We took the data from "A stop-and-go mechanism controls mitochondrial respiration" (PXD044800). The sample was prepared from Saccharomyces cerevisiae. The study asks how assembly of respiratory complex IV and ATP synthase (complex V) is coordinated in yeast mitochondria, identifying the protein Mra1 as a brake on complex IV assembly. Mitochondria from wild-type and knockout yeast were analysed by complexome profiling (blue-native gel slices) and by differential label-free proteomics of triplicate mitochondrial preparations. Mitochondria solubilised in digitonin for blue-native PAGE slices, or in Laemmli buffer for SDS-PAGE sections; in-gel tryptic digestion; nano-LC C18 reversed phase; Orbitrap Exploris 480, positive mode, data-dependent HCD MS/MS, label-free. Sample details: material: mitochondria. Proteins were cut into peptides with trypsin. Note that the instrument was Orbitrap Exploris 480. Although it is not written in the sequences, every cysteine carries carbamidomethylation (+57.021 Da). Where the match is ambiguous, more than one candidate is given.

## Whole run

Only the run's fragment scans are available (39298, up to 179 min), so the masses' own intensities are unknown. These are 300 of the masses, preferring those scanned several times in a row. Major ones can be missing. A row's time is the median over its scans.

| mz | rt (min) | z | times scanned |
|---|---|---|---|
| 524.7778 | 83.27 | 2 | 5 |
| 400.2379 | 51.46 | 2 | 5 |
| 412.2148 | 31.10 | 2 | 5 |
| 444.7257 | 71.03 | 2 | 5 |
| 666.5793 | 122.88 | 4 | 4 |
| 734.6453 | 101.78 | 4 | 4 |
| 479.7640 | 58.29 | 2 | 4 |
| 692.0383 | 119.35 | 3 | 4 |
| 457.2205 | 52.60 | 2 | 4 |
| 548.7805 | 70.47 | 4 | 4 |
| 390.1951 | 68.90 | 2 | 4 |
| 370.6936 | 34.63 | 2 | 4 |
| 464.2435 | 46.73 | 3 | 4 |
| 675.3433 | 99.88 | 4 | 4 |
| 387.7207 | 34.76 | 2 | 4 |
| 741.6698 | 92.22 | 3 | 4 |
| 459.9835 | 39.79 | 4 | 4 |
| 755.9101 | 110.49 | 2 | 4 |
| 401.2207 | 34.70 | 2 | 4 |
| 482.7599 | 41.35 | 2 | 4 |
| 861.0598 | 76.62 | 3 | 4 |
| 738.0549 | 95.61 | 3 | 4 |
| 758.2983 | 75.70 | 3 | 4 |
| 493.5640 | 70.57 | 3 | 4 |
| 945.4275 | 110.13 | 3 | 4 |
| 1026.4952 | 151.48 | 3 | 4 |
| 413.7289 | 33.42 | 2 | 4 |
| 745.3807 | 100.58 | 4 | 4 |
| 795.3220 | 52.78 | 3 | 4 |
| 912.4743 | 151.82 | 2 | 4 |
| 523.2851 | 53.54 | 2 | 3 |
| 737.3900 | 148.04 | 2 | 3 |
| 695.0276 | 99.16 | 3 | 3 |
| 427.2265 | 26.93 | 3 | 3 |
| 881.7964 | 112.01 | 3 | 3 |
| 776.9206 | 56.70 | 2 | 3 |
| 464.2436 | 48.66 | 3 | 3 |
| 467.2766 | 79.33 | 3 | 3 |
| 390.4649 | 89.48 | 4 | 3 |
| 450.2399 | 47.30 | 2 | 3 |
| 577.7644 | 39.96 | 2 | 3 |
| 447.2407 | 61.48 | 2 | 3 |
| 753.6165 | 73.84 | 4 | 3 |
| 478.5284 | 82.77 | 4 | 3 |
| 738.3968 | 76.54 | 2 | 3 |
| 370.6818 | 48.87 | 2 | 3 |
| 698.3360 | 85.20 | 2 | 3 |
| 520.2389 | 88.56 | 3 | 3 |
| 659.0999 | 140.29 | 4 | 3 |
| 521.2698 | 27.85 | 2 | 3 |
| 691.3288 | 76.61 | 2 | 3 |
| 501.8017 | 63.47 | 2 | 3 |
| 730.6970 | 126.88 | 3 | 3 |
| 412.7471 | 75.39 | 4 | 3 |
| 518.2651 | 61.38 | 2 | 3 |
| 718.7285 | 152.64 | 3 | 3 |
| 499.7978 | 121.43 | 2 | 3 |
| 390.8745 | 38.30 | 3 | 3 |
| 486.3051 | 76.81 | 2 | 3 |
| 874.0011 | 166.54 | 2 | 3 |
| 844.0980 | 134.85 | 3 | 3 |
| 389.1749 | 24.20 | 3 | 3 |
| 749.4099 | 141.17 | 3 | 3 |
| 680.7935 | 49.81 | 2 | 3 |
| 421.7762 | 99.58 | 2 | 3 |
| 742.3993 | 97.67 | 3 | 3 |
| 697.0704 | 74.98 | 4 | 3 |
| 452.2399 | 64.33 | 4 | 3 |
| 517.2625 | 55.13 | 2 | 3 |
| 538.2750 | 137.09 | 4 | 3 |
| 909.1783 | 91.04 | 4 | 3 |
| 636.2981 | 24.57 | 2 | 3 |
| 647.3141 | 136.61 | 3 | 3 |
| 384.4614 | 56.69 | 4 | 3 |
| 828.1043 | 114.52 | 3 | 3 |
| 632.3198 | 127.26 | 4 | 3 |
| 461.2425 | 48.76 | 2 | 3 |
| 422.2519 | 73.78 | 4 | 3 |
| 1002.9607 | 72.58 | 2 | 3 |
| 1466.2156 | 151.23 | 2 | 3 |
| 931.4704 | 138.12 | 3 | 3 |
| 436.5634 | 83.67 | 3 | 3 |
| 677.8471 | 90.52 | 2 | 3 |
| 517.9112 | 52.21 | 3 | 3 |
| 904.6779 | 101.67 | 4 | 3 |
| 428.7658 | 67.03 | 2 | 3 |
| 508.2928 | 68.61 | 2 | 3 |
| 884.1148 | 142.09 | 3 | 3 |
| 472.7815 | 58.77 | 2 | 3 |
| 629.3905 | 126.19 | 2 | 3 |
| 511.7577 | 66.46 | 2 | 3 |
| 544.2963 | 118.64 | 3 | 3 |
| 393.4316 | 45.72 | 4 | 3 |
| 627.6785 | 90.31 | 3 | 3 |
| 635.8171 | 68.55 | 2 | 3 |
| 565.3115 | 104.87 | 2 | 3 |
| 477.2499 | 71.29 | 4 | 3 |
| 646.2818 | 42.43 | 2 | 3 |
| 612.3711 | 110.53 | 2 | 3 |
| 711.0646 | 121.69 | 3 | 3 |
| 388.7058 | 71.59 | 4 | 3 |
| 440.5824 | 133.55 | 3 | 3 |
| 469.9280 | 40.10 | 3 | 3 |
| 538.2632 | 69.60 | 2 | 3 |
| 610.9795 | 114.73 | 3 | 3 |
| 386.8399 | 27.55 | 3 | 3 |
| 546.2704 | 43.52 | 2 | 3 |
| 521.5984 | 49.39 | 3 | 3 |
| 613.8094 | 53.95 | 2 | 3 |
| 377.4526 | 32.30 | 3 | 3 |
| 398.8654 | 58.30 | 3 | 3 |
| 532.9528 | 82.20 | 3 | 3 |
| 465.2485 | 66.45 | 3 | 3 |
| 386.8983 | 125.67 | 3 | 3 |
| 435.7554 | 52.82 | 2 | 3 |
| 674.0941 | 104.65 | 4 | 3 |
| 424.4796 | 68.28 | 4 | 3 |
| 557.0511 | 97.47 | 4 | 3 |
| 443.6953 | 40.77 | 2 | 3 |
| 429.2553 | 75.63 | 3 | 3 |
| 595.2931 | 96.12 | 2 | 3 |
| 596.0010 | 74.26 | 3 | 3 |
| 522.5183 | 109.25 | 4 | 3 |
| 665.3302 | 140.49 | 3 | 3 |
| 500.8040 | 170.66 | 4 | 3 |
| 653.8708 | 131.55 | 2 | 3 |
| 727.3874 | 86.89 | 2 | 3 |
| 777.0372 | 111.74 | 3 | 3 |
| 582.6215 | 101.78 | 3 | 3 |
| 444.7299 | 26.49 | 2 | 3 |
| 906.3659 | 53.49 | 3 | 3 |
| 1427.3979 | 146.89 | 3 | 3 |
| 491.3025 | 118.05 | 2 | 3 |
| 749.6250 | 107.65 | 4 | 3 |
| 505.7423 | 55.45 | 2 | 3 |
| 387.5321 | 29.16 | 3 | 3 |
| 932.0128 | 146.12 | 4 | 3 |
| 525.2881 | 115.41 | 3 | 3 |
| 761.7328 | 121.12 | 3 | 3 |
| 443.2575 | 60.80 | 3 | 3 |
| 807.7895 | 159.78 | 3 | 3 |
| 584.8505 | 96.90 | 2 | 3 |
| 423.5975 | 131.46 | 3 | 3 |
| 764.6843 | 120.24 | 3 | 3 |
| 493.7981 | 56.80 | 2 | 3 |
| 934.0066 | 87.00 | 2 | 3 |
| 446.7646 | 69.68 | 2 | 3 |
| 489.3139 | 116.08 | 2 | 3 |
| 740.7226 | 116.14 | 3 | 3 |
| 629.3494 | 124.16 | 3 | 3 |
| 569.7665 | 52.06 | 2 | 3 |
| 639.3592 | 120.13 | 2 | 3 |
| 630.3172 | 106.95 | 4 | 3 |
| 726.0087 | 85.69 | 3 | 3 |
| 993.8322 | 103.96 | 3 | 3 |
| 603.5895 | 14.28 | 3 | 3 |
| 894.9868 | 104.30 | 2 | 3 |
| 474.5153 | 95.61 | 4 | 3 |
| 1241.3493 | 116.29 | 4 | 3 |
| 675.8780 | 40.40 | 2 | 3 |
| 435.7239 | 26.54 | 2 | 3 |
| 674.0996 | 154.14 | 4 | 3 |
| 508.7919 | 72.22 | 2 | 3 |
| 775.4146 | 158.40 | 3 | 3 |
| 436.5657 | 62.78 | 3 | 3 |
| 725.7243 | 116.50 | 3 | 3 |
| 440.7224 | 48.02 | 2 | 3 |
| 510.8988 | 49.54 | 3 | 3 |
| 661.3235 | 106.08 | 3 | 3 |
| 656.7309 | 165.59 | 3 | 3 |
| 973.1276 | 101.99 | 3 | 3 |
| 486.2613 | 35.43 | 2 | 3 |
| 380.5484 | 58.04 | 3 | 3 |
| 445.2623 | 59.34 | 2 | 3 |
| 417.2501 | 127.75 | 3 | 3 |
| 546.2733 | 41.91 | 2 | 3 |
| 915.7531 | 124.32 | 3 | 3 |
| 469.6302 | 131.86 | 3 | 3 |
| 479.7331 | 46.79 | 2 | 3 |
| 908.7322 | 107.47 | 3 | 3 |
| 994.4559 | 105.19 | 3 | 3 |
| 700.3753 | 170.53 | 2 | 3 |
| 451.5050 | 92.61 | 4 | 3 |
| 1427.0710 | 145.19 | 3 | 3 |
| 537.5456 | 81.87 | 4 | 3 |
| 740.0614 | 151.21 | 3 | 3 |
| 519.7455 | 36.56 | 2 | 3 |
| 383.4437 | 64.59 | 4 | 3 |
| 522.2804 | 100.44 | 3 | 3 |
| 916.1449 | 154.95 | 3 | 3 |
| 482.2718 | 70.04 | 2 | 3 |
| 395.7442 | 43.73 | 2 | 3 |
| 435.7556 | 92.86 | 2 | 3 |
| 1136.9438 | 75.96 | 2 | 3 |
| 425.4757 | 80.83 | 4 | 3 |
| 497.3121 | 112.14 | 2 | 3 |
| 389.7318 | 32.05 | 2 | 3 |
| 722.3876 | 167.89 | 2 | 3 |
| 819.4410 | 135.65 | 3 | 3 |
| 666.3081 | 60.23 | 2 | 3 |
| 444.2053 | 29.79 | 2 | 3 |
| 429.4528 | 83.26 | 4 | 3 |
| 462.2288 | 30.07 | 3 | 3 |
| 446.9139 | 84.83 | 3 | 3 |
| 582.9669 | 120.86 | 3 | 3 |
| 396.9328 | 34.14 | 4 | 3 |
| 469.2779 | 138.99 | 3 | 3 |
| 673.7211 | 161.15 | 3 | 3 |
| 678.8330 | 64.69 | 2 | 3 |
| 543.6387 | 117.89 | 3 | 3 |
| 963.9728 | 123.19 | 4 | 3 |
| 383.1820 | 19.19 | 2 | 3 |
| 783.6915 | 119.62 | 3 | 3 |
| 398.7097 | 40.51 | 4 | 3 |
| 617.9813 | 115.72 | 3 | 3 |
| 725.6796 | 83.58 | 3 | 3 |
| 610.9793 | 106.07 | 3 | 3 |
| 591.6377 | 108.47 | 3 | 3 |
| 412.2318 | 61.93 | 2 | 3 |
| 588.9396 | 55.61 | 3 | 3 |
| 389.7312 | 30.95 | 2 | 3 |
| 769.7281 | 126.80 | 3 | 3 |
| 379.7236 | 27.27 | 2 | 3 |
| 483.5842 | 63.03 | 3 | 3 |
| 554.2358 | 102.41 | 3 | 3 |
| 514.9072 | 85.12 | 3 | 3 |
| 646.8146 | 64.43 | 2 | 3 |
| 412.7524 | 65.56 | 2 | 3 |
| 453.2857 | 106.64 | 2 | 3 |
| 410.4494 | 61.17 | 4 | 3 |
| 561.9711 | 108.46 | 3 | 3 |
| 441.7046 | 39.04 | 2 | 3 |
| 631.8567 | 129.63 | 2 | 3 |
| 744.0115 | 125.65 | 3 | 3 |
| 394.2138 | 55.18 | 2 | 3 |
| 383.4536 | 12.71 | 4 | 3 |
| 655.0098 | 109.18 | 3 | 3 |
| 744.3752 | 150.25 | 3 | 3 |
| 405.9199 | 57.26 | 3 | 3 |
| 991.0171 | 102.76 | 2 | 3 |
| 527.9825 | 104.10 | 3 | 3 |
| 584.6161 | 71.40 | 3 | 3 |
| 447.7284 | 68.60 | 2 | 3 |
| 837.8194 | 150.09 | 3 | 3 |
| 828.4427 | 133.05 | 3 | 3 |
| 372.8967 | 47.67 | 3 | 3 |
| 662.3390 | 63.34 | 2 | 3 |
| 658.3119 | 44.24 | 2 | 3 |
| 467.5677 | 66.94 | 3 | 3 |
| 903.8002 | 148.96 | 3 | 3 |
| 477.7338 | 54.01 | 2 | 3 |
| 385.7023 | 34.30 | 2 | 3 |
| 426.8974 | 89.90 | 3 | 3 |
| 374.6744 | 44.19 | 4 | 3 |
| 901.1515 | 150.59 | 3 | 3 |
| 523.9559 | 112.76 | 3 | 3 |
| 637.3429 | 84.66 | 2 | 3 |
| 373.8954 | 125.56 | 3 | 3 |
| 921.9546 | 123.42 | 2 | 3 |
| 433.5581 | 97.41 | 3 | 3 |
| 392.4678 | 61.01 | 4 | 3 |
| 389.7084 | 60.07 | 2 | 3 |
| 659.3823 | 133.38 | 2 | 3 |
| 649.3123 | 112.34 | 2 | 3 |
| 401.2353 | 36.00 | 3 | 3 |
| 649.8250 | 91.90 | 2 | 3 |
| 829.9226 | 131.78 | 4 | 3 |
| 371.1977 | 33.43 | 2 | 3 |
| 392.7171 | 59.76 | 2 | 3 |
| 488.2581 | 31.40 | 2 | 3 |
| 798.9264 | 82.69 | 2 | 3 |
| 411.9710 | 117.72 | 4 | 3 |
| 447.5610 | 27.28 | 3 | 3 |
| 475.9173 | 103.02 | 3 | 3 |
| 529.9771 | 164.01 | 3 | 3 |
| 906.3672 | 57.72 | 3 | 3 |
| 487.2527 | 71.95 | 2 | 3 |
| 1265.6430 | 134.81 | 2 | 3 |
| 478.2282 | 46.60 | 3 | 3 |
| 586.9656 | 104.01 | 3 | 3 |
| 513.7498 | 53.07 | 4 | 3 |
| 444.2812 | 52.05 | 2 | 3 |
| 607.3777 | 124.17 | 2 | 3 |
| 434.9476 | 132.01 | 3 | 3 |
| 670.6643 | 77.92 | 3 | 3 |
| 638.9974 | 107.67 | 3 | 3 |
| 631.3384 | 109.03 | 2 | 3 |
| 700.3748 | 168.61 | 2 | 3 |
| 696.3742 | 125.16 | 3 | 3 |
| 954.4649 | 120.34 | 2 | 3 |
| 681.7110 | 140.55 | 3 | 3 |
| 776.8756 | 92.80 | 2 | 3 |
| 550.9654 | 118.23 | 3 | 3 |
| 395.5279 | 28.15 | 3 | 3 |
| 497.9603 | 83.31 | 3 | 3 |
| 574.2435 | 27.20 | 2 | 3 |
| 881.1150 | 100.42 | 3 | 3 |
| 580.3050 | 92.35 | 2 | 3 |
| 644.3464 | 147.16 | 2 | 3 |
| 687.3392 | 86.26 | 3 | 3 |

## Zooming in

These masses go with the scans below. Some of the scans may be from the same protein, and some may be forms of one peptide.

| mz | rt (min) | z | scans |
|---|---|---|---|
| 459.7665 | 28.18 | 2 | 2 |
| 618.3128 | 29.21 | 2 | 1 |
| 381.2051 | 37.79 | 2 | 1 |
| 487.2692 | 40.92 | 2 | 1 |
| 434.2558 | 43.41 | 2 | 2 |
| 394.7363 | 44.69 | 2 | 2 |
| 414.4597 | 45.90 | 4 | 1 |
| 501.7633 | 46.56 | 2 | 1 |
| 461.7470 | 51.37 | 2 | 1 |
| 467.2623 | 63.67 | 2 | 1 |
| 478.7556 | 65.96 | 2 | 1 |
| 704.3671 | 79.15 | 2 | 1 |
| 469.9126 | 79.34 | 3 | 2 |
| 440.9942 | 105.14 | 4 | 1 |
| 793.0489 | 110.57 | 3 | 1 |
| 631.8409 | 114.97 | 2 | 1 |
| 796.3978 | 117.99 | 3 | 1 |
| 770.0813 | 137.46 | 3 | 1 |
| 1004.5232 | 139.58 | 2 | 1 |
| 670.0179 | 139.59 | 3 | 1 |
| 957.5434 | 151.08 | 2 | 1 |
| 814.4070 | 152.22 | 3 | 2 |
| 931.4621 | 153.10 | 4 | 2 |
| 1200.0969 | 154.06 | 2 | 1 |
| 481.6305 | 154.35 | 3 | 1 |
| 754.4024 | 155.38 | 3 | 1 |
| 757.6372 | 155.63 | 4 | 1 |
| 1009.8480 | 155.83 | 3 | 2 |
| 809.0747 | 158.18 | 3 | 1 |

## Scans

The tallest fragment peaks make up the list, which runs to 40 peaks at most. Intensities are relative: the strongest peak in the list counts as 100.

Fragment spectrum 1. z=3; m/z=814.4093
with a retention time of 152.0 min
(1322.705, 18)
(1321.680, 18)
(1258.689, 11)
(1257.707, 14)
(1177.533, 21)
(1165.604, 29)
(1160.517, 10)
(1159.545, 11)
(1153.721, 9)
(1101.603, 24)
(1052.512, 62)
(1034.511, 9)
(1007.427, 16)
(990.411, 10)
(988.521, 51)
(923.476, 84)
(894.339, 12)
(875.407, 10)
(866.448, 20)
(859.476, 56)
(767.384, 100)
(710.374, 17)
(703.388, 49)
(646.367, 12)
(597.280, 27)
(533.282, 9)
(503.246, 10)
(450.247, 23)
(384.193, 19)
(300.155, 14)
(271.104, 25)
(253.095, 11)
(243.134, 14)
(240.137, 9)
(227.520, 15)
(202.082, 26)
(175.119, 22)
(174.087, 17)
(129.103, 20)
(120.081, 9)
Possible peptides:
- NSSITCACLLGVIEGVGLM[Oxidation]FQR	high
Fragment annotation: 175.119: y1, 450.247: y3, 597.280: y4, 710.374: y5, 767.384: y6, 384.193: y6^2, 866.448: y7, 923.476: y8, 1052.512: y9, 1165.604: y10, 1321.680: y12, 202.082: b2, 503.246: b5, 894.339: b8, 1007.427: b9, 1177.533: b11, 533.282: y4-CH4SO, 646.367: y5-CH4SO, 703.388: y6-CH4SO, 859.476: y8-CH4SO, 988.521: y9-CH4SO, 1034.511: y9-H2O, 1101.603: y10-CH4SO, 271.104: b3-H2O, 990.411: b9-NH3, 1160.517: b11-NH3, 174.087: a2, 243.134: int. IE, 300.155: int. IEG, 120.081: imm. F

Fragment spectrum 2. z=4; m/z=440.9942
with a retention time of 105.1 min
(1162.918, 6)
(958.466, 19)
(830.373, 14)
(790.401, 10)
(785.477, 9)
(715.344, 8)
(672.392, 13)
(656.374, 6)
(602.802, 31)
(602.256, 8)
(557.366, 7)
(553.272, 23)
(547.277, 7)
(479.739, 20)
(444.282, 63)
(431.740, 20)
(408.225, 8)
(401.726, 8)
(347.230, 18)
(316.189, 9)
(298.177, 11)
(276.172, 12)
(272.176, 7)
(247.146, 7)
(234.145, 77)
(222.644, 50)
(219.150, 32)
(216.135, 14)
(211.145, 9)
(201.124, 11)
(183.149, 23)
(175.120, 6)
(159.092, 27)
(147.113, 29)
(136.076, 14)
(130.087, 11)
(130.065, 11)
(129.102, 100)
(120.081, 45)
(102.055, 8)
Possible peptides:
- VFKGDDKWIDLPISK	very high
Fragment annotation: 147.113: y1, 234.145: y2, 347.230: y3, 444.282: y4, 222.644: y4^2, 557.366: y5, 672.392: y6, 785.477: y7, 247.146: b2, 602.802: b10^2, 129.102: y1-H2O, 130.087: y1-NH3, 216.135: y2-H2O, 479.739: b8-H2O^2, 219.150: a2, 183.149: int. LP-CO, 201.124: int. IS, 211.145: int. LP, 276.172: int. FK, 298.177: int. PIS, 120.081: imm. F, 159.092: imm. W

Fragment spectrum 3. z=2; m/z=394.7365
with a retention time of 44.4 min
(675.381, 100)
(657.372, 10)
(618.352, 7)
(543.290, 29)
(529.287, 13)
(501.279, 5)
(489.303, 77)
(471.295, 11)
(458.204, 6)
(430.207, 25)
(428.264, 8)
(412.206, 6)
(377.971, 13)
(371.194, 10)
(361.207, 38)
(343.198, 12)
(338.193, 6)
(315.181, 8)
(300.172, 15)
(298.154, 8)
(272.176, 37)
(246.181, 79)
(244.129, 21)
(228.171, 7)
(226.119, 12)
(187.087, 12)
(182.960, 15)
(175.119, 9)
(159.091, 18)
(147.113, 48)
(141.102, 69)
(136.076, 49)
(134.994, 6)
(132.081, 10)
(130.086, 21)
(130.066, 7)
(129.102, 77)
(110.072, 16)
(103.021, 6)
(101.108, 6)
Possible peptides:
- [Formyl]-GLTRSVK	low
- GLTRS[Formyl]VK	very low
- LGTRS[Formyl]VK	very low
Fragment annotation for the leading candidate: 147.113: y1, 246.181: y2, 543.290: b5, 129.102: y1-H2O, 130.086: y1-NH3, 228.171: y2-H2O, 471.295: y4-H2O, 101.108: imm. K

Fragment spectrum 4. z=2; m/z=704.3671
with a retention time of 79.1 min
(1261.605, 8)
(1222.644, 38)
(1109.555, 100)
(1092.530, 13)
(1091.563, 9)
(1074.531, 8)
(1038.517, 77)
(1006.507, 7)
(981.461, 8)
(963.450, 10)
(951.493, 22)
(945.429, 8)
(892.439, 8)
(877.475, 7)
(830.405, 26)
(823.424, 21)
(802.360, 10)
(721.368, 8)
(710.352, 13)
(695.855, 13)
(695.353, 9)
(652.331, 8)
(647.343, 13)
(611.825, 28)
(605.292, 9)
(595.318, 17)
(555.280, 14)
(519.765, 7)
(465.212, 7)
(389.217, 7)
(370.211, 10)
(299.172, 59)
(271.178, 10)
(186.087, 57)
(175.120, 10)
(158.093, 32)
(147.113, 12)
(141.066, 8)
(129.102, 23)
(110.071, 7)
Possible peptides:
- NALASQLDRYEK	very high
Fragment annotation: 147.113: y1, 595.318: y4, 710.352: y5, 823.424: y6, 951.493: y7, 1038.517: y8, 519.765: y8^2, 1109.555: y9, 555.280: y9^2, 1222.644: y10, 611.825: y10^2, 647.343: y11^2, 186.087: b2, 299.172: b3, 370.211: b4, 1261.605: b11, 129.102: y1-H2O, 1091.563: y9-H2O, 1092.530: y9-NH3, 158.093: a2, 271.178: a3, 695.353: precursor-H2O^2, 695.855: precursor-NH3^2

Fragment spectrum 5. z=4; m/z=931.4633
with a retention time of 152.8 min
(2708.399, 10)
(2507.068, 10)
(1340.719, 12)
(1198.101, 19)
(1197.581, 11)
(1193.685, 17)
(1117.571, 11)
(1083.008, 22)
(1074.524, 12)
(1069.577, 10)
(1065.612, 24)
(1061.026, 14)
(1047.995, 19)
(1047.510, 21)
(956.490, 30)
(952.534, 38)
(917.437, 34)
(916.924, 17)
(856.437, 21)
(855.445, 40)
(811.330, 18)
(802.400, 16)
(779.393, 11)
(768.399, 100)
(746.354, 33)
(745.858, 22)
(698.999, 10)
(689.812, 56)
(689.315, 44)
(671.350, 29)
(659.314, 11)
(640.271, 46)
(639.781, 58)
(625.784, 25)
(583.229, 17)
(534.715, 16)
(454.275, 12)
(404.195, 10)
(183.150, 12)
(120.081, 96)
Possible peptides:
- [Acetyl]-SADHSRDPCPIVILNDFGGAFAM[Oxidation]GAIGGVVWHGIK	high
Fragment annotation: 454.275: y4, 952.534: y9, 1065.612: y10, 1193.685: y12, 1340.719: y13, 811.330: b7, 534.715: b9^2, 583.229: b10^2, 639.781: b11^2, 689.315: b12^2, 745.858: b13^2, 802.400: b14^2, 916.924: b16^2, 1083.008: b20^2, 120.081: imm. F, 689.812: b12^2 iso1, 746.354: b13^2 iso1

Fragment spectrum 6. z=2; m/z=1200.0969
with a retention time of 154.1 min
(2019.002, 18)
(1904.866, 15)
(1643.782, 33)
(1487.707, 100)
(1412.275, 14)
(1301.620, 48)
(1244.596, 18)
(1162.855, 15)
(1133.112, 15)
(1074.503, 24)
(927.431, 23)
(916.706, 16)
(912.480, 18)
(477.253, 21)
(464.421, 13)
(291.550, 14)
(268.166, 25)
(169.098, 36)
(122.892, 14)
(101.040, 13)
Possible peptides:
- APVLGGNFGVWGGLFSTFDCAVK	high
Fragment annotation: 477.253: y4, 927.431: y8, 1074.503: y9, 1244.596: y11, 1301.620: y12, 1487.707: y13, 1643.782: y15, 1904.866: y17, 169.098: b2, 268.166: b3, 912.480: b10

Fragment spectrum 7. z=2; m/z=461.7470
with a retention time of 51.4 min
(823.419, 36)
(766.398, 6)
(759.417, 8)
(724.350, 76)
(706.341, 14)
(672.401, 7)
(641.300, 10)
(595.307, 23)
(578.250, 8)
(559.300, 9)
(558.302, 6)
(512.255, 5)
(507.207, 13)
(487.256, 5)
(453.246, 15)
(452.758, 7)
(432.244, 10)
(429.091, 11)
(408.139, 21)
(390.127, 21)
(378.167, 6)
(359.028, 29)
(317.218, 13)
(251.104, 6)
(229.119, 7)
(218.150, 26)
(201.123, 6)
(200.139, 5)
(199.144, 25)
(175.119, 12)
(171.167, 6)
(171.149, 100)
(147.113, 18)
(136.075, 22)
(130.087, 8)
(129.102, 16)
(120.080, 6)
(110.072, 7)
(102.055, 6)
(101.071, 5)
Possible peptides:
- VVEYDVAK	very high
Fragment annotation: 147.113: y1, 218.150: y2, 317.218: y3, 432.244: y4, 595.307: y5, 724.350: y6, 823.419: y7, 199.144: b2, 129.102: y1-H2O, 130.087: y1-NH3, 200.139: y2-H2O, 201.123: y2-NH3, 706.341: y6-H2O, 171.149: a2, 229.119: int. VE, 378.167: int. YDV, 390.127: int. EYD-H2O, 408.139: int. EYD, 507.207: int. VEYD, 102.055: imm. E, 136.075: imm. Y

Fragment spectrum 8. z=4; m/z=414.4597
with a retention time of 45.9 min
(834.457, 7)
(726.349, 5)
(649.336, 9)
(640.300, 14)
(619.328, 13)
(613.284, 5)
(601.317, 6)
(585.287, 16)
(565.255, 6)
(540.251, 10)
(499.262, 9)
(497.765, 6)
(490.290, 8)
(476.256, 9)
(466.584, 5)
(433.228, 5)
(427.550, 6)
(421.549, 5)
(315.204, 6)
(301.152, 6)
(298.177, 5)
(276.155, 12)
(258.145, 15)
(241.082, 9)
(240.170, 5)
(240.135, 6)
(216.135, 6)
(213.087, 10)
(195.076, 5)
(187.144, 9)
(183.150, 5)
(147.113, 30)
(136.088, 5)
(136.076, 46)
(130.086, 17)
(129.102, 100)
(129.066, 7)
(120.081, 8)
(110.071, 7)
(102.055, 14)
Possible peptides:
- EEVKGDYSKETIEK	very high
Fragment annotation: 147.113: y1, 276.155: y2, 490.290: y4, 619.328: y5, 834.457: y7, 499.262: y8^2, 585.287: y10^2, 649.336: y11^2, 433.228: y11^3, 129.102: y1-H2O, 130.086: y1-NH3, 258.145: y2-H2O, 601.317: y5-H2O, 241.082: b2-H2O, 640.300: b6-H2O, 102.055: a1, 216.135: int. SK, 301.152: int. KGD, 136.076: imm. Y

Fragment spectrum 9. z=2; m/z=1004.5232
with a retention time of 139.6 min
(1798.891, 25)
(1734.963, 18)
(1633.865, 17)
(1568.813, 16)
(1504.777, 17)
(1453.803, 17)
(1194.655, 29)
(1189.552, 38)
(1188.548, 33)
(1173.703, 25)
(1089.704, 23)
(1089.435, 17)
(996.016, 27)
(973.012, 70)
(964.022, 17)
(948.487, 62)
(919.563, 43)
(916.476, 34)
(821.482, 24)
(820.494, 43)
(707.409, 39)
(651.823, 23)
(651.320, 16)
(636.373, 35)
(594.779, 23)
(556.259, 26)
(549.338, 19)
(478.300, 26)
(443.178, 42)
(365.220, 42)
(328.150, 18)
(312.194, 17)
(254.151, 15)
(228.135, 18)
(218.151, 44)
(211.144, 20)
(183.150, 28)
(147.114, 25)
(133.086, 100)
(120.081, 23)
Possible peptides:
- LPTEDSEM[Oxidation]GLVLASALFAK	very high
Fragment annotation: 147.114: y1, 218.151: y2, 365.220: y3, 478.300: y4, 549.338: y5, 636.373: y6, 707.409: y7, 820.494: y8, 919.563: y9, 211.144: b2, 312.194: b3, 556.259: b5, 1188.548: b11, 183.150: a2, 996.016: precursor-NH3^2, 328.150: int. PTE, 443.178: int. PTED, 120.081: imm. F, 1189.552: b11 iso1

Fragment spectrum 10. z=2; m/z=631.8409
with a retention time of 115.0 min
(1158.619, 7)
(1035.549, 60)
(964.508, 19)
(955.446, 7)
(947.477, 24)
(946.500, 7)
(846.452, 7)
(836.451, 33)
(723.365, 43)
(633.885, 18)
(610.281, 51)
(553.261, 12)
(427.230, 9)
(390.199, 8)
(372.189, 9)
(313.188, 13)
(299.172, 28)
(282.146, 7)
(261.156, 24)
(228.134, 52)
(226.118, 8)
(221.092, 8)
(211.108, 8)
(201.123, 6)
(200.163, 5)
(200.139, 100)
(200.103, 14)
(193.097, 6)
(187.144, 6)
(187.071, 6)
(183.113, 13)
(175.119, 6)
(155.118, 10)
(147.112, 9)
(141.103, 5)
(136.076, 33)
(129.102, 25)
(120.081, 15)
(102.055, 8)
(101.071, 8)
Possible peptides:
- NLAQLLGYENK	very high
Fragment annotation: 147.112: y1, 261.156: y2, 390.199: y3, 553.261: y4, 610.281: y5, 723.365: y6, 836.451: y7, 964.508: y8, 1035.549: y9, 228.134: b2, 299.172: b3, 427.230: b4, 129.102: y1-H2O, 372.189: y3-H2O, 946.500: y8-H2O, 947.477: y8-NH3, 211.108: b2-NH3, 282.146: b3-NH3, 200.139: a2, 193.097: int. GY-CO, 200.103: int. AQ, 221.092: int. GY, 313.188: int. LAQ, 101.071: imm. Q, 102.055: imm. E, 136.076: imm. Y

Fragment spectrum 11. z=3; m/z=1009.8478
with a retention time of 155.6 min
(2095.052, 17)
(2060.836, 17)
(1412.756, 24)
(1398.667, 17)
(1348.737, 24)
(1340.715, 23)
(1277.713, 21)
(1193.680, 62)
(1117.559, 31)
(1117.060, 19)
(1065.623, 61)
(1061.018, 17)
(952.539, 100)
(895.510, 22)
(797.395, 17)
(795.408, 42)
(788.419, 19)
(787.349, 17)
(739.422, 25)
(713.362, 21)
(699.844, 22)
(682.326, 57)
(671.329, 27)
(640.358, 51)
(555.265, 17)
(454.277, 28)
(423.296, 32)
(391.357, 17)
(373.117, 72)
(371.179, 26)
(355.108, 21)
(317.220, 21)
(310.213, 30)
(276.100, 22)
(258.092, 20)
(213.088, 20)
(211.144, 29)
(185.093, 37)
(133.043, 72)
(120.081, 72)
Relative to scan 5, the neutral mass is about 695.30 Da lighter. Shared peaks include scan 5's y4, y9, y10, y12 and y13.
Possible peptides:
- DPCPIVILNDFGGAFAM[Oxidation]GAIGGVVWHGIK	very high
Fragment annotation: 317.220: y3, 454.277: y4, 640.358: y5, 739.422: y6, 895.510: y8, 952.539: y9, 1065.623: y10, 1193.680: y12, 1340.715: y13, 1117.060: y22^2, 213.088: b2, 373.117: b3, 682.326: b6, 795.408: b7, 1398.667: b13, 355.108: b3-H2O, 185.093: a2, 211.144: int. PI, 258.092: int. PC, 276.100: int. AM[Oxidation]G, 310.213: int. PIV, 423.296: int. PIVI, 120.081: imm. F, 133.043: imm. C(cam), 1117.559: y22^2 iso1

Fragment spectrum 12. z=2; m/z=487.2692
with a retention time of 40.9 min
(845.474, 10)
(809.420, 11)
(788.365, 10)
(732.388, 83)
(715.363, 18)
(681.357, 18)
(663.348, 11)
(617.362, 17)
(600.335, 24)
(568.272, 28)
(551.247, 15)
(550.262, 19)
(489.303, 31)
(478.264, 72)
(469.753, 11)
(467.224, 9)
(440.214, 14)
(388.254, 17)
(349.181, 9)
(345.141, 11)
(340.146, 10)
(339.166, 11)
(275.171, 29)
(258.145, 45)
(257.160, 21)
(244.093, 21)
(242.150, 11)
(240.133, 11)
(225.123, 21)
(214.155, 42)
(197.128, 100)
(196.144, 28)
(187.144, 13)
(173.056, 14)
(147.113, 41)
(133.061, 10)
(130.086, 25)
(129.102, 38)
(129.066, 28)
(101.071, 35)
Possible peptides:
- QIDQTLQK	very high
Fragment annotation: 147.113: y1, 275.171: y2, 388.254: y3, 489.303: y4, 617.362: y5, 732.388: y6, 845.474: y7, 242.150: b2, 129.102: y1-H2O, 130.086: y1-NH3, 257.160: y2-H2O, 258.145: y2-NH3, 600.335: y5-NH3, 715.363: y6-NH3, 225.123: b2-NH3, 339.166: b3-H2O, 467.224: b4-H2O, 568.272: b5-H2O, 681.357: b6-H2O, 809.420: b7-H2O, 101.071: a1, 214.155: a2, 478.264: precursor-H2O^2, 244.093: int. DQ, 345.141: int. DQT

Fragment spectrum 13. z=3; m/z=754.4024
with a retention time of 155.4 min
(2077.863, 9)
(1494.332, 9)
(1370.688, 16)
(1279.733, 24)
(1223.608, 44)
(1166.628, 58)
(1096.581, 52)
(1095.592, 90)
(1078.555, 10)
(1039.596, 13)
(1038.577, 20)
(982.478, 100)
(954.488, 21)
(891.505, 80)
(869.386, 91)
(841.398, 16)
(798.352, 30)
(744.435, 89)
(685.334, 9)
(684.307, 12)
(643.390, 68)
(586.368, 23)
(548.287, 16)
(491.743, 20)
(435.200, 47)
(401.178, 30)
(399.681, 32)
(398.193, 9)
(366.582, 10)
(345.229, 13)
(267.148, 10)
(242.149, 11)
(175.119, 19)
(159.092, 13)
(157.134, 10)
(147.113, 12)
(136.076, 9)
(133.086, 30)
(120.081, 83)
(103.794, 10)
Possible peptides:
- REDPWNAIIAGFFTGGALAVR	very high
Fragment annotation: 175.119: y1, 345.229: y3, 586.368: y6, 643.390: y7, 744.435: y8, 891.505: y9, 1038.577: y10, 1095.592: y11, 1166.628: y12, 1279.733: y13, 401.178: b3, 684.307: b5, 798.352: b6, 399.681: b6^2, 869.386: b7, 435.200: b7^2, 982.478: b8, 491.743: b8^2, 548.287: b9^2, 1223.608: b11, 1370.688: b12, 1078.555: y11-NH3, 841.398: a7, 242.149: int. IAG, 120.081: imm. F, 159.092: imm. W

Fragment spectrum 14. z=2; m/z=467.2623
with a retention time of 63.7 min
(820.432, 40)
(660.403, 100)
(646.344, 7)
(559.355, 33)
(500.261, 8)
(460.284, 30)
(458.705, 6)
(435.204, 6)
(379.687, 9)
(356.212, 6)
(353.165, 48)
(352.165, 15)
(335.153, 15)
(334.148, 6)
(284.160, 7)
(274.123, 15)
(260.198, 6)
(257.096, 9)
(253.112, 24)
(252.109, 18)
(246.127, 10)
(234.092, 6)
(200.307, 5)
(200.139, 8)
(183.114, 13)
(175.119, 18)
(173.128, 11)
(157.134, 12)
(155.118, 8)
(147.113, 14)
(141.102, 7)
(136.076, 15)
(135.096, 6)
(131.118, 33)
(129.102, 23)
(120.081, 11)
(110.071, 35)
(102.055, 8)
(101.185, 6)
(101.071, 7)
Possible peptides:
- LCTVATLR	high
Fragment annotation: 175.119: y1, 460.284: y4, 559.355: y5, 660.403: y6, 820.432: y7, 274.123: b2, 246.127: a2

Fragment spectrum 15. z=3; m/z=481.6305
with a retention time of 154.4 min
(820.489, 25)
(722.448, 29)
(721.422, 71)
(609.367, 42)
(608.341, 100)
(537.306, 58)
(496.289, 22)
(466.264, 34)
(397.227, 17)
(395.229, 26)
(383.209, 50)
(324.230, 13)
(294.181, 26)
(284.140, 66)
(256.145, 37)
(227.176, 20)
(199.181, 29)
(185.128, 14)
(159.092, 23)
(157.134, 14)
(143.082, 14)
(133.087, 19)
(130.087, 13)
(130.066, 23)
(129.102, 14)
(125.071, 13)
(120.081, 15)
Possible peptides:
- ILLPWVLAAATFK	very high
Fragment annotation: 294.181: y2, 395.229: y3, 466.264: y4, 537.306: y5, 608.341: y6, 721.422: y7, 820.489: y8, 227.176: b2, 722.448: b6, 129.102: y1-H2O, 130.087: y1-NH3, 199.181: a2, 143.082: int. AA, 157.134: int. LA-CO, 185.128: int. LA, 256.145: int. PW-CO, 284.140: int. PW, 324.230: int. LLP, 383.209: int. PWV, 496.289: int. LPWV, 120.081: imm. F, 159.092: imm. W

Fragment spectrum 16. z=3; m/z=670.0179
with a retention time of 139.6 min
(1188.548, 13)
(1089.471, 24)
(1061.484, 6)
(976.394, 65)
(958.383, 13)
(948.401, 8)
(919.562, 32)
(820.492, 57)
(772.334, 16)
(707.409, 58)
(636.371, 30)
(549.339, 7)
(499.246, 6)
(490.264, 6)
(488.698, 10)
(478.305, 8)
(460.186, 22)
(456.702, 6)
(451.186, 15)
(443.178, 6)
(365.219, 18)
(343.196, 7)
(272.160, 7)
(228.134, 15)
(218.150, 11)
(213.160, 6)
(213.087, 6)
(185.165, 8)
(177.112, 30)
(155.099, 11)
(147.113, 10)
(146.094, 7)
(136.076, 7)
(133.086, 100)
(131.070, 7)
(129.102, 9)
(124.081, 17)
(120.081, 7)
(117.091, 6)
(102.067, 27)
The same neutral mass as scan 9, at another charge and at about the same time. Shared peaks include that scan's y2, y3, y4, y5, y6, y7, y8 and y9.
Possible peptides:
- LPTEDSEM[Oxidation]GLVLASALFAK	very high
Fragment annotation: 147.113: y1, 218.150: y2, 365.219: y3, 478.305: y4, 549.339: y5, 636.371: y6, 707.409: y7, 820.492: y8, 919.562: y9, 772.334: b7, 976.394: b9, 1089.471: b10, 1188.548: b11, 129.102: y1-H2O, 958.383: b9-H2O, 948.401: a9, 1061.484: a10, 185.165: int. LV-CO, 213.160: int. LV, 272.160: int. LAS, 343.196: int. LASA, 443.178: int. PTED, 120.081: imm. F

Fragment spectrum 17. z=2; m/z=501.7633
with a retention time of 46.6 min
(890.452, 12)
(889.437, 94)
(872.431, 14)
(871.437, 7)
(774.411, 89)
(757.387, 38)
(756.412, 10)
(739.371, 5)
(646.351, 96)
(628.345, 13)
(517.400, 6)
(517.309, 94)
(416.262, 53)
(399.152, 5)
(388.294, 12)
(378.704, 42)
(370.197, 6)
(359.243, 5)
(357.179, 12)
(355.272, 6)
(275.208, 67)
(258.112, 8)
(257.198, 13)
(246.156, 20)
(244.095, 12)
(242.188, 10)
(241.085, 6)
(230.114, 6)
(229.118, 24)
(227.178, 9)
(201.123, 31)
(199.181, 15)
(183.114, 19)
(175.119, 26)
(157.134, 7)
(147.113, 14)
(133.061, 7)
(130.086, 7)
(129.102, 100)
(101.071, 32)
Possible peptides:
- IDQQENKK	high
Fragment annotation: 147.113: y1, 275.208: y2, 646.351: y5, 774.411: y6, 889.437: y7, 229.118: b2, 357.179: b3, 129.102: y1-H2O, 130.086: y1-NH3, 257.198: y2-H2O, 628.345: y5-H2O, 757.387: y6-NH3, 378.704: y6-H2O^2, 871.437: y7-H2O, 201.123: a2, 244.095: int. DQ, 101.071: imm. Q

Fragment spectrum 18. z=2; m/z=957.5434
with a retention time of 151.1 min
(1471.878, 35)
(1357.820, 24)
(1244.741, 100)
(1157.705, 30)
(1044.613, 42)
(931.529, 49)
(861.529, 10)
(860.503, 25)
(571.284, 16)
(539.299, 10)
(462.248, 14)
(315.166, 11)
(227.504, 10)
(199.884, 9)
Possible peptides:
- VSGAQNLSLLATALIWTR	very high
Fragment annotation: 462.248: y3, 860.503: y7, 931.529: y8, 1044.613: y9, 1157.705: y10, 1244.741: y11, 1357.820: y12, 1471.878: y13, 315.166: b4

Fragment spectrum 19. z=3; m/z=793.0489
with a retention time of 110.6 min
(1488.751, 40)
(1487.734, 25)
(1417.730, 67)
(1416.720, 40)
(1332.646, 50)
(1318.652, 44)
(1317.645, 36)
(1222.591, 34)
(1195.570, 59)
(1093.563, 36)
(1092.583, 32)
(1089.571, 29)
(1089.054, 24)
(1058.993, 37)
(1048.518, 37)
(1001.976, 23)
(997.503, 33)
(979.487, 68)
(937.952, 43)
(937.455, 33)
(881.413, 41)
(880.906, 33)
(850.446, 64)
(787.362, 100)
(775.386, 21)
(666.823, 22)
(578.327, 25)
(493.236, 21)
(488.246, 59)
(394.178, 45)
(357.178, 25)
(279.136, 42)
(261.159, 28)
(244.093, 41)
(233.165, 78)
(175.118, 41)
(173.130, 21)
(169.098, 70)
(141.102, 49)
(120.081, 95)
Possible peptides:
- LFNEINQWHFQNENTSTVR	high
Fragment annotation: 175.118: y1, 1048.518: y9, 1195.570: y10, 1332.646: y11, 666.823: y11^2, 880.906: y14^2, 937.455: y15^2, 1001.976: y16^2, 1058.993: y17^2, 261.159: b2, 233.165: a2, 787.362: precursor-NH3^3, 357.178: int. NEI, 120.081: imm. F, 881.413: y14^2 iso1, 937.952: y15^2 iso1

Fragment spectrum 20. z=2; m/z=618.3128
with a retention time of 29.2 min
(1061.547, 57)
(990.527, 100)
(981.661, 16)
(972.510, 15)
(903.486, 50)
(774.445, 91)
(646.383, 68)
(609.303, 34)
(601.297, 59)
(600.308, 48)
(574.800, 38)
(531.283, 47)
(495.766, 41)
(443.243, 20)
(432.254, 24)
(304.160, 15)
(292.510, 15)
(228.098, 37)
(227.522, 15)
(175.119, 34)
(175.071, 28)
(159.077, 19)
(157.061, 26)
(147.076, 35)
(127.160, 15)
Possible peptides:
- SSASEQTLKER	very high
Fragment annotation: 175.119: y1, 304.160: y2, 432.254: y3, 646.383: y5, 774.445: y6, 903.486: y7, 990.527: y8, 495.766: y8^2, 1061.547: y9, 531.283: y9^2, 574.800: y10^2, 175.071: b2, 443.243: y7-H2O^2, 972.510: y8-H2O, 157.061: b2-H2O, 228.098: b3-H2O, 147.076: a2, 609.303: precursor-H2O^2, 159.077: int. SA

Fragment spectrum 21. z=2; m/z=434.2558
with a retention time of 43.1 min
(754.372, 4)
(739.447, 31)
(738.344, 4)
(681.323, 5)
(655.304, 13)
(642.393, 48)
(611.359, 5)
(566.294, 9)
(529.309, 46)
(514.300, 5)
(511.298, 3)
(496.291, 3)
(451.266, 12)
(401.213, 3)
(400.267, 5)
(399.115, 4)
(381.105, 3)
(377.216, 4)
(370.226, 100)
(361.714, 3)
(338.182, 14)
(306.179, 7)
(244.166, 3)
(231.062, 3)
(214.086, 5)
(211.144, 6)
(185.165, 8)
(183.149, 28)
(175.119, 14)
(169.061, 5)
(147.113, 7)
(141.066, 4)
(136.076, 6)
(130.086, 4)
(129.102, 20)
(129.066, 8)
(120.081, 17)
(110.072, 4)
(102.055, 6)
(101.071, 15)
Possible peptides:
- GAPIERPK	very high
Fragment annotation: 147.113: y1, 244.166: y2, 400.267: y3, 529.309: y4, 642.393: y5, 739.447: y6, 370.226: y6^2, 129.066: b2, 129.102: y1-H2O, 130.086: y1-NH3, 511.298: y4-H2O, 361.714: y6-NH3^2, 101.071: a2, 183.149: int. PI-CO, 211.144: int. PI, 496.291: int. PIER, 102.055: imm. E

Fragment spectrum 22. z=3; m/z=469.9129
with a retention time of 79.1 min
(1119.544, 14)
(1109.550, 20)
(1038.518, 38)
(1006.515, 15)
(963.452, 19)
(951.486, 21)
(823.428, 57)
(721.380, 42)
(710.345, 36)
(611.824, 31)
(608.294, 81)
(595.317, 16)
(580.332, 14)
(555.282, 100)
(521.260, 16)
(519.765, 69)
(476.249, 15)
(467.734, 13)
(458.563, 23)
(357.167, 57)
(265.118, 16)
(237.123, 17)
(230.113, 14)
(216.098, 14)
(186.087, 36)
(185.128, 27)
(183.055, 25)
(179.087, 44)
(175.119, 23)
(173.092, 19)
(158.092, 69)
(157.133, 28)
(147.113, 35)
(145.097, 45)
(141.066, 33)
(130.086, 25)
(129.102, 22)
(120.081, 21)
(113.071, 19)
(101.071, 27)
The same neutral mass as scan 4, in a different charge state and at about the same time. Shared peaks include scan 4's y5, y6, y7, y8, y8^2, y9, y9^2 and y10^2.
Possible peptides:
- NALASQLDRYEK	very high
Fragment annotation: 147.113: y1, 595.317: y4, 710.345: y5, 823.428: y6, 951.486: y7, 476.249: y7^2, 1038.518: y8, 519.765: y8^2, 1109.550: y9, 555.282: y9^2, 611.824: y10^2, 186.087: b2, 129.102: y1-H2O, 130.086: y1-NH3, 467.734: y7-NH3^2, 158.092: a2, 157.133: int. AL-CO, 185.128: int. AL, 216.098: int. SQ, 101.071: imm. Q

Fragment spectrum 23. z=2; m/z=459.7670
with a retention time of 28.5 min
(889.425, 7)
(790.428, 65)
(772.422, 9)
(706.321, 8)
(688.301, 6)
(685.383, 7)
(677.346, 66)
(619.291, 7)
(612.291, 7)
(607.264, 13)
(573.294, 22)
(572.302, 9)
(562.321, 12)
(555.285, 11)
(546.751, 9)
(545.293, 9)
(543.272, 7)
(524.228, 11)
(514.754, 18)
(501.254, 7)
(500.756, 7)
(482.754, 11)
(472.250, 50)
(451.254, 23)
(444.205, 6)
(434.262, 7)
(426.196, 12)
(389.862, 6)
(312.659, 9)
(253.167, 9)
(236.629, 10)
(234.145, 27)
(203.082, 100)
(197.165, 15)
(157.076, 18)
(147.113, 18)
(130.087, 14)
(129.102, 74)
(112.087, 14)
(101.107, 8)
Possible peptides:
- KIDQSLSK	very high
Fragment annotation: 147.113: y1, 234.145: y2, 434.262: y4, 562.321: y5, 677.346: y6, 790.428: y7, 572.302: b5, 685.383: b6, 772.422: b7, 129.102: y1-H2O, 130.087: y1-NH3, 545.293: y5-NH3, 555.285: b5-NH3, 101.107: a1, 451.254: precursor-NH3^2

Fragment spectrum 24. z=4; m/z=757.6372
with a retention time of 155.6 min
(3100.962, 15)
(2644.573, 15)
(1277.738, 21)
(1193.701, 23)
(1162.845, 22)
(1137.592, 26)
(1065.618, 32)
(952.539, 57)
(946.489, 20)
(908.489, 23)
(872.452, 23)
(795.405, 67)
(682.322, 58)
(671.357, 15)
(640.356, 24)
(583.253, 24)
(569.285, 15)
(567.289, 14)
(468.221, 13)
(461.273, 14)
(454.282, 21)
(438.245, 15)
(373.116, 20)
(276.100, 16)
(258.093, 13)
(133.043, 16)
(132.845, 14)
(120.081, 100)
The same neutral mass as scan 11, at another charge and at about the same time. Shared peaks include scan 11's b3, b6, b7, y5, y9 and y10.
Possible peptides:
- DPCPIVILNDFGGAFAM[Oxidation]GAIGGVVWHGIK	high
Fragment annotation: 640.356: y5, 952.539: y9, 1065.618: y10, 872.452: y18^2, 373.116: b3, 583.253: b5, 682.322: b6, 795.405: b7, 908.489: b8, 276.100: int. AM[Oxidation]G, 120.081: imm. F, 133.043: imm. C(cam)

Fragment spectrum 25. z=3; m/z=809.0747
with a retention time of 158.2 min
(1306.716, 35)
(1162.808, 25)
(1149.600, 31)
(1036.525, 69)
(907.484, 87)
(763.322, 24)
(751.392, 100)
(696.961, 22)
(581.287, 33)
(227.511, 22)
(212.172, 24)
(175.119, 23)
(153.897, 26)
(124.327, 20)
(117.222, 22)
Compared with scan 1, this peptide measures about 16.00 Da lighter. Recurring here: that scan's y1. Moved by the same mass: that scan's y4 to 581.287, y6 to 751.392, y8 to 907.484, y9 to 1036.525, y10 to 1149.600.
Possible peptides:
- NSSITCACLLGVIEGVGLMFQR	high
Fragment annotation: 175.119: y1, 581.287: y4, 751.392: y6, 907.484: y8, 1036.525: y9, 1149.600: y10

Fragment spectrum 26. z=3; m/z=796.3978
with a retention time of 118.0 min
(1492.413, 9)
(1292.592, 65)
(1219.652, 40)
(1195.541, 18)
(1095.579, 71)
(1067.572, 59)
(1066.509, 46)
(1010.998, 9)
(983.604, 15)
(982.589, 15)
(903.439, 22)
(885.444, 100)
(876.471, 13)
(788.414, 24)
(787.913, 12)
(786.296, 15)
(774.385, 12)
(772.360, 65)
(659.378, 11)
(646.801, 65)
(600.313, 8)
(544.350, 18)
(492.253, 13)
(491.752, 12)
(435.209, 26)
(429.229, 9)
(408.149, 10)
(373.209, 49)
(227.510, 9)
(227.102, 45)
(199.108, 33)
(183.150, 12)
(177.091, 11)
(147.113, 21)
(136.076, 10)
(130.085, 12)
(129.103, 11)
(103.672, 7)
Possible peptides:
- DGNLRTDIPIPEYDEDGNLLK	very high
Fragment annotation: 147.113: y1, 544.350: y5, 659.378: y6, 788.414: y7, 903.439: y8, 1066.509: y9, 1195.541: y10, 1292.592: y11, 646.801: y11^2, 772.360: b7, 885.444: b8, 491.752: b9^2, 1095.579: b10, 129.103: y1-H2O, 130.085: y1-NH3, 199.108: int. PE-CO, 227.102: int. PE, 136.076: imm. Y, 492.253: b9^2 iso1

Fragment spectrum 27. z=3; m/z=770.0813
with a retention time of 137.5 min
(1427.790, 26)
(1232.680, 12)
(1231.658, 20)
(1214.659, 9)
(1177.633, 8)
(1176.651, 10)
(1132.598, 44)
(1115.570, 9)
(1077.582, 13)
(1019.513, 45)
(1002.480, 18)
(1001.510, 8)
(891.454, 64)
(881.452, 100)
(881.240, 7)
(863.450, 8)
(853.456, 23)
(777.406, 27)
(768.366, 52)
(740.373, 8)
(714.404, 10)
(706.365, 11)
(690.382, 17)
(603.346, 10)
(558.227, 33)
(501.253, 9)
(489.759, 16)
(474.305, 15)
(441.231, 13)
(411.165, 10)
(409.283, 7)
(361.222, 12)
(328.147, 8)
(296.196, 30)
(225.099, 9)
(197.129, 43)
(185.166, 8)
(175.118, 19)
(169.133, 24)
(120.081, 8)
Possible peptides:
- SHGEFPLIPVVLQNSSELSVR	very high
Fragment annotation: 175.118: y1, 361.222: y3, 474.305: y4, 603.346: y5, 690.382: y6, 777.406: y7, 891.454: y8, 1019.513: y9, 1132.598: y10, 1231.658: y11, 1427.790: y13, 714.404: y13^2, 225.099: b2, 411.165: b4, 558.227: b5, 328.147: b6^2, 768.366: b7, 881.452: b8, 441.231: b8^2, 489.759: b9^2, 1077.582: b10, 1176.651: b11, 853.456: b16^2, 1001.510: y9-H2O, 1002.480: y9-NH3, 501.253: y9-H2O^2, 1115.570: y10-NH3, 1214.659: y11-NH3, 863.450: b8-H2O, 740.373: a7, 169.133: int. PV-CO, 197.129: int. PV, 296.196: int. PVV, 409.283: int. IPVV, 120.081: imm. F

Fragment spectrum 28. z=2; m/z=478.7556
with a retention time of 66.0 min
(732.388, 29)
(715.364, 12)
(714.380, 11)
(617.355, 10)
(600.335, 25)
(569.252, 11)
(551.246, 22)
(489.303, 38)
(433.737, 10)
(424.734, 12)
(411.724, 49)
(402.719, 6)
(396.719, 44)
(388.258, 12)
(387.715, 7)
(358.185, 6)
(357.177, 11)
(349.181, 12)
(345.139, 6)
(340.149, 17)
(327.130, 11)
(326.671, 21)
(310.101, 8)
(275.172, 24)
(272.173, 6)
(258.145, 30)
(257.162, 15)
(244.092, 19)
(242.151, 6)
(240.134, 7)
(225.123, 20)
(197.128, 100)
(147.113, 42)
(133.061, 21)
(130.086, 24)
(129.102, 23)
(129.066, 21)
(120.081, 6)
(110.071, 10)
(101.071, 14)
Against scan 12, this peptide measures about 17.03 Da lighter. The peaks in common include scan 12's y1, y2, y3, y4, y5 and y6. Moved by the same mass: that scan's b2 to 225.123.
Possible peptides:
- [Gln->pyro-Glu]-QIDQTLQK	very high
Fragment annotation: 147.113: y1, 275.172: y2, 388.258: y3, 489.303: y4, 617.355: y5, 732.388: y6, 225.123: b2, 340.149: b3, 569.252: b5, 129.102: y1-H2O, 130.086: y1-NH3, 257.162: y2-H2O, 258.145: y2-NH3, 600.335: y5-NH3, 714.380: y6-H2O, 715.364: y6-NH3, 358.185: y6-NH3^2, 551.246: b5-H2O, 197.128: a2, 242.151: int. LQ, 244.092: int. DQ, 327.130: int. DQT-H2O, 345.139: int. DQT, 357.177: int. IDQ, 101.071: imm. Q

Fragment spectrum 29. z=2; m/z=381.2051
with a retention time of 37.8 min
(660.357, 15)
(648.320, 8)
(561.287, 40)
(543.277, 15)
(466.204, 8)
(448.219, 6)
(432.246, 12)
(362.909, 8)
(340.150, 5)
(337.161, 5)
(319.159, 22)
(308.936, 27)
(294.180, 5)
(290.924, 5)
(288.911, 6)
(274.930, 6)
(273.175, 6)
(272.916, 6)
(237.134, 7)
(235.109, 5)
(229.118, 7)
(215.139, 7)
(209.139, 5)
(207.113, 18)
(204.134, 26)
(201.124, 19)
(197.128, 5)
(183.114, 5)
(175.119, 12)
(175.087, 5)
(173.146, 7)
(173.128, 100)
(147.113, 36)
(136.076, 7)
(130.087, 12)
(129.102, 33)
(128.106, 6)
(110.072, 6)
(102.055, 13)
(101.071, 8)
Possible peptides:
- TVELDGK	very high
Fragment annotation: 147.113: y1, 204.134: y2, 319.159: y3, 432.246: y4, 561.287: y5, 660.357: y6, 201.124: b2, 129.102: y1-H2O, 130.087: y1-NH3, 543.277: y5-H2O, 183.114: b2-H2O, 173.128: a2, 229.118: int. VE, 102.055: imm. E

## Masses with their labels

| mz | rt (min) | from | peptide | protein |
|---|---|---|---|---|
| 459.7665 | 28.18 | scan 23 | KIDQSLSK | RSM18 |
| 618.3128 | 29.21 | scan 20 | SSASEQTLKER | CIT1 |
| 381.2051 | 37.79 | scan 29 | TVELDGK | YPT1 |
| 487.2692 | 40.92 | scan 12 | QIDQTLQK | MIC27 |
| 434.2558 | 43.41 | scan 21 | GAPIERPK | CIT1 |
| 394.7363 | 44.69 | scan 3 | [Formyl]-GLTRSVK (uncertain) | SAS10, if the peptide is right |
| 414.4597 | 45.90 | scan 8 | EEVKGDYSKETIEK | CIT1 |
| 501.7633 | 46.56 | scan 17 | IDQQENKK | SAS10 |
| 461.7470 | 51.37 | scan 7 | VVEYDVAK | YPT1 |
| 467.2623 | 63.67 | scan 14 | LCTVATLR | ALB of Homo sapiens, a contaminant |
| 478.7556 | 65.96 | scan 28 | [Gln->pyro-Glu]-QIDQTLQK | MIC27 |
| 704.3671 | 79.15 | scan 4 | NALASQLDRYEK | MIC27 |
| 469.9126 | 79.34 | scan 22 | NALASQLDRYEK | MIC27 |
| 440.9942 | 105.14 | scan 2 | VFKGDDKWIDLPISK | MCR1 |
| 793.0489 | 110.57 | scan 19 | LFNEINQWHFQNENTSTVR | ECM18 |
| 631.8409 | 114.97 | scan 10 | NLAQLLGYENK | CIT1 |
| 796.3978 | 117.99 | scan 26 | DGNLRTDIPIPEYDEDGNLLK | ECM19 |
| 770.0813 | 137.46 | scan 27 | SHGEFPLIPVVLQNSSELSVR | MIC27 |
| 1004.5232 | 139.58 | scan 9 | LPTEDSEM[Oxidation]GLVLASALFAK | MCR1 |
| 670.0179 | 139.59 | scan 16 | LPTEDSEM[Oxidation]GLVLASALFAK | MCR1 |
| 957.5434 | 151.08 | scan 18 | VSGAQNLSLLATALIWTR | MPC3 |
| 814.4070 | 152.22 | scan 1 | NSSITCACLLGVIEGVGLM[Oxidation]FQR | TIM17 |
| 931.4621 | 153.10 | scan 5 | [Acetyl]-SADHSRDPCPIVILNDFGGAFAM[Oxidation]GAIGGVVWHGIK | TIM17 |
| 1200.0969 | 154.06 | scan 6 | APVLGGNFGVWGGLFSTFDCAVK | TIM17 |
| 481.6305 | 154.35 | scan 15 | ILLPWVLAAATFK | MIC27 |
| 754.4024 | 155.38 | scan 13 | REDPWNAIIAGFFTGGALAVR | TIM17 |
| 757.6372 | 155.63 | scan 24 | DPCPIVILNDFGGAFAM[Oxidation]GAIGGVVWHGIK | TIM17 |
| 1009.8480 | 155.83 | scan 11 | DPCPIVILNDFGGAFAM[Oxidation]GAIGGVVWHGIK | TIM17 |
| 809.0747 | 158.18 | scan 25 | NSSITCACLLGVIEGVGLMFQR | TIM17 |

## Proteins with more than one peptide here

- Scans 1, 5, 6, 11, 13, 24 and 25: 5 peptides of Mitochondrial import inner membrane translocase subunit TIM17 (TIM17, P39515). These scans cover residues 2-36, 58-80, 85-105 and 113-134 of its 158 residues.
- Scans 2, 9 and 16: 2 peptides of NADH-cytochrome b5 reductase 2 (MCR1, P36060). These scans cover residues 46-60 and 75-93 of its 302 residues.
- Scans 4, 12, 15, 22, 27 and 28: 4 peptides of MICOS complex subunit MIC27 (MIC27, P50945). These scans cover residues 13-33, 56-67, 150-162 and 211-218 of its 234 residues.
- Scans 7 and 29: 2 peptides of GTP-binding protein YPT1 (YPT1, P01123). These scans cover residues 49-55 and 130-137 of its 206 residues.
- Scans 8, 10, 20 and 21: 4 peptides of Citrate synthase, mitochondrial (CIT1, P00890). These scans cover residues 38-48, 250-260, 328-341 and 454-461 of its 479 residues.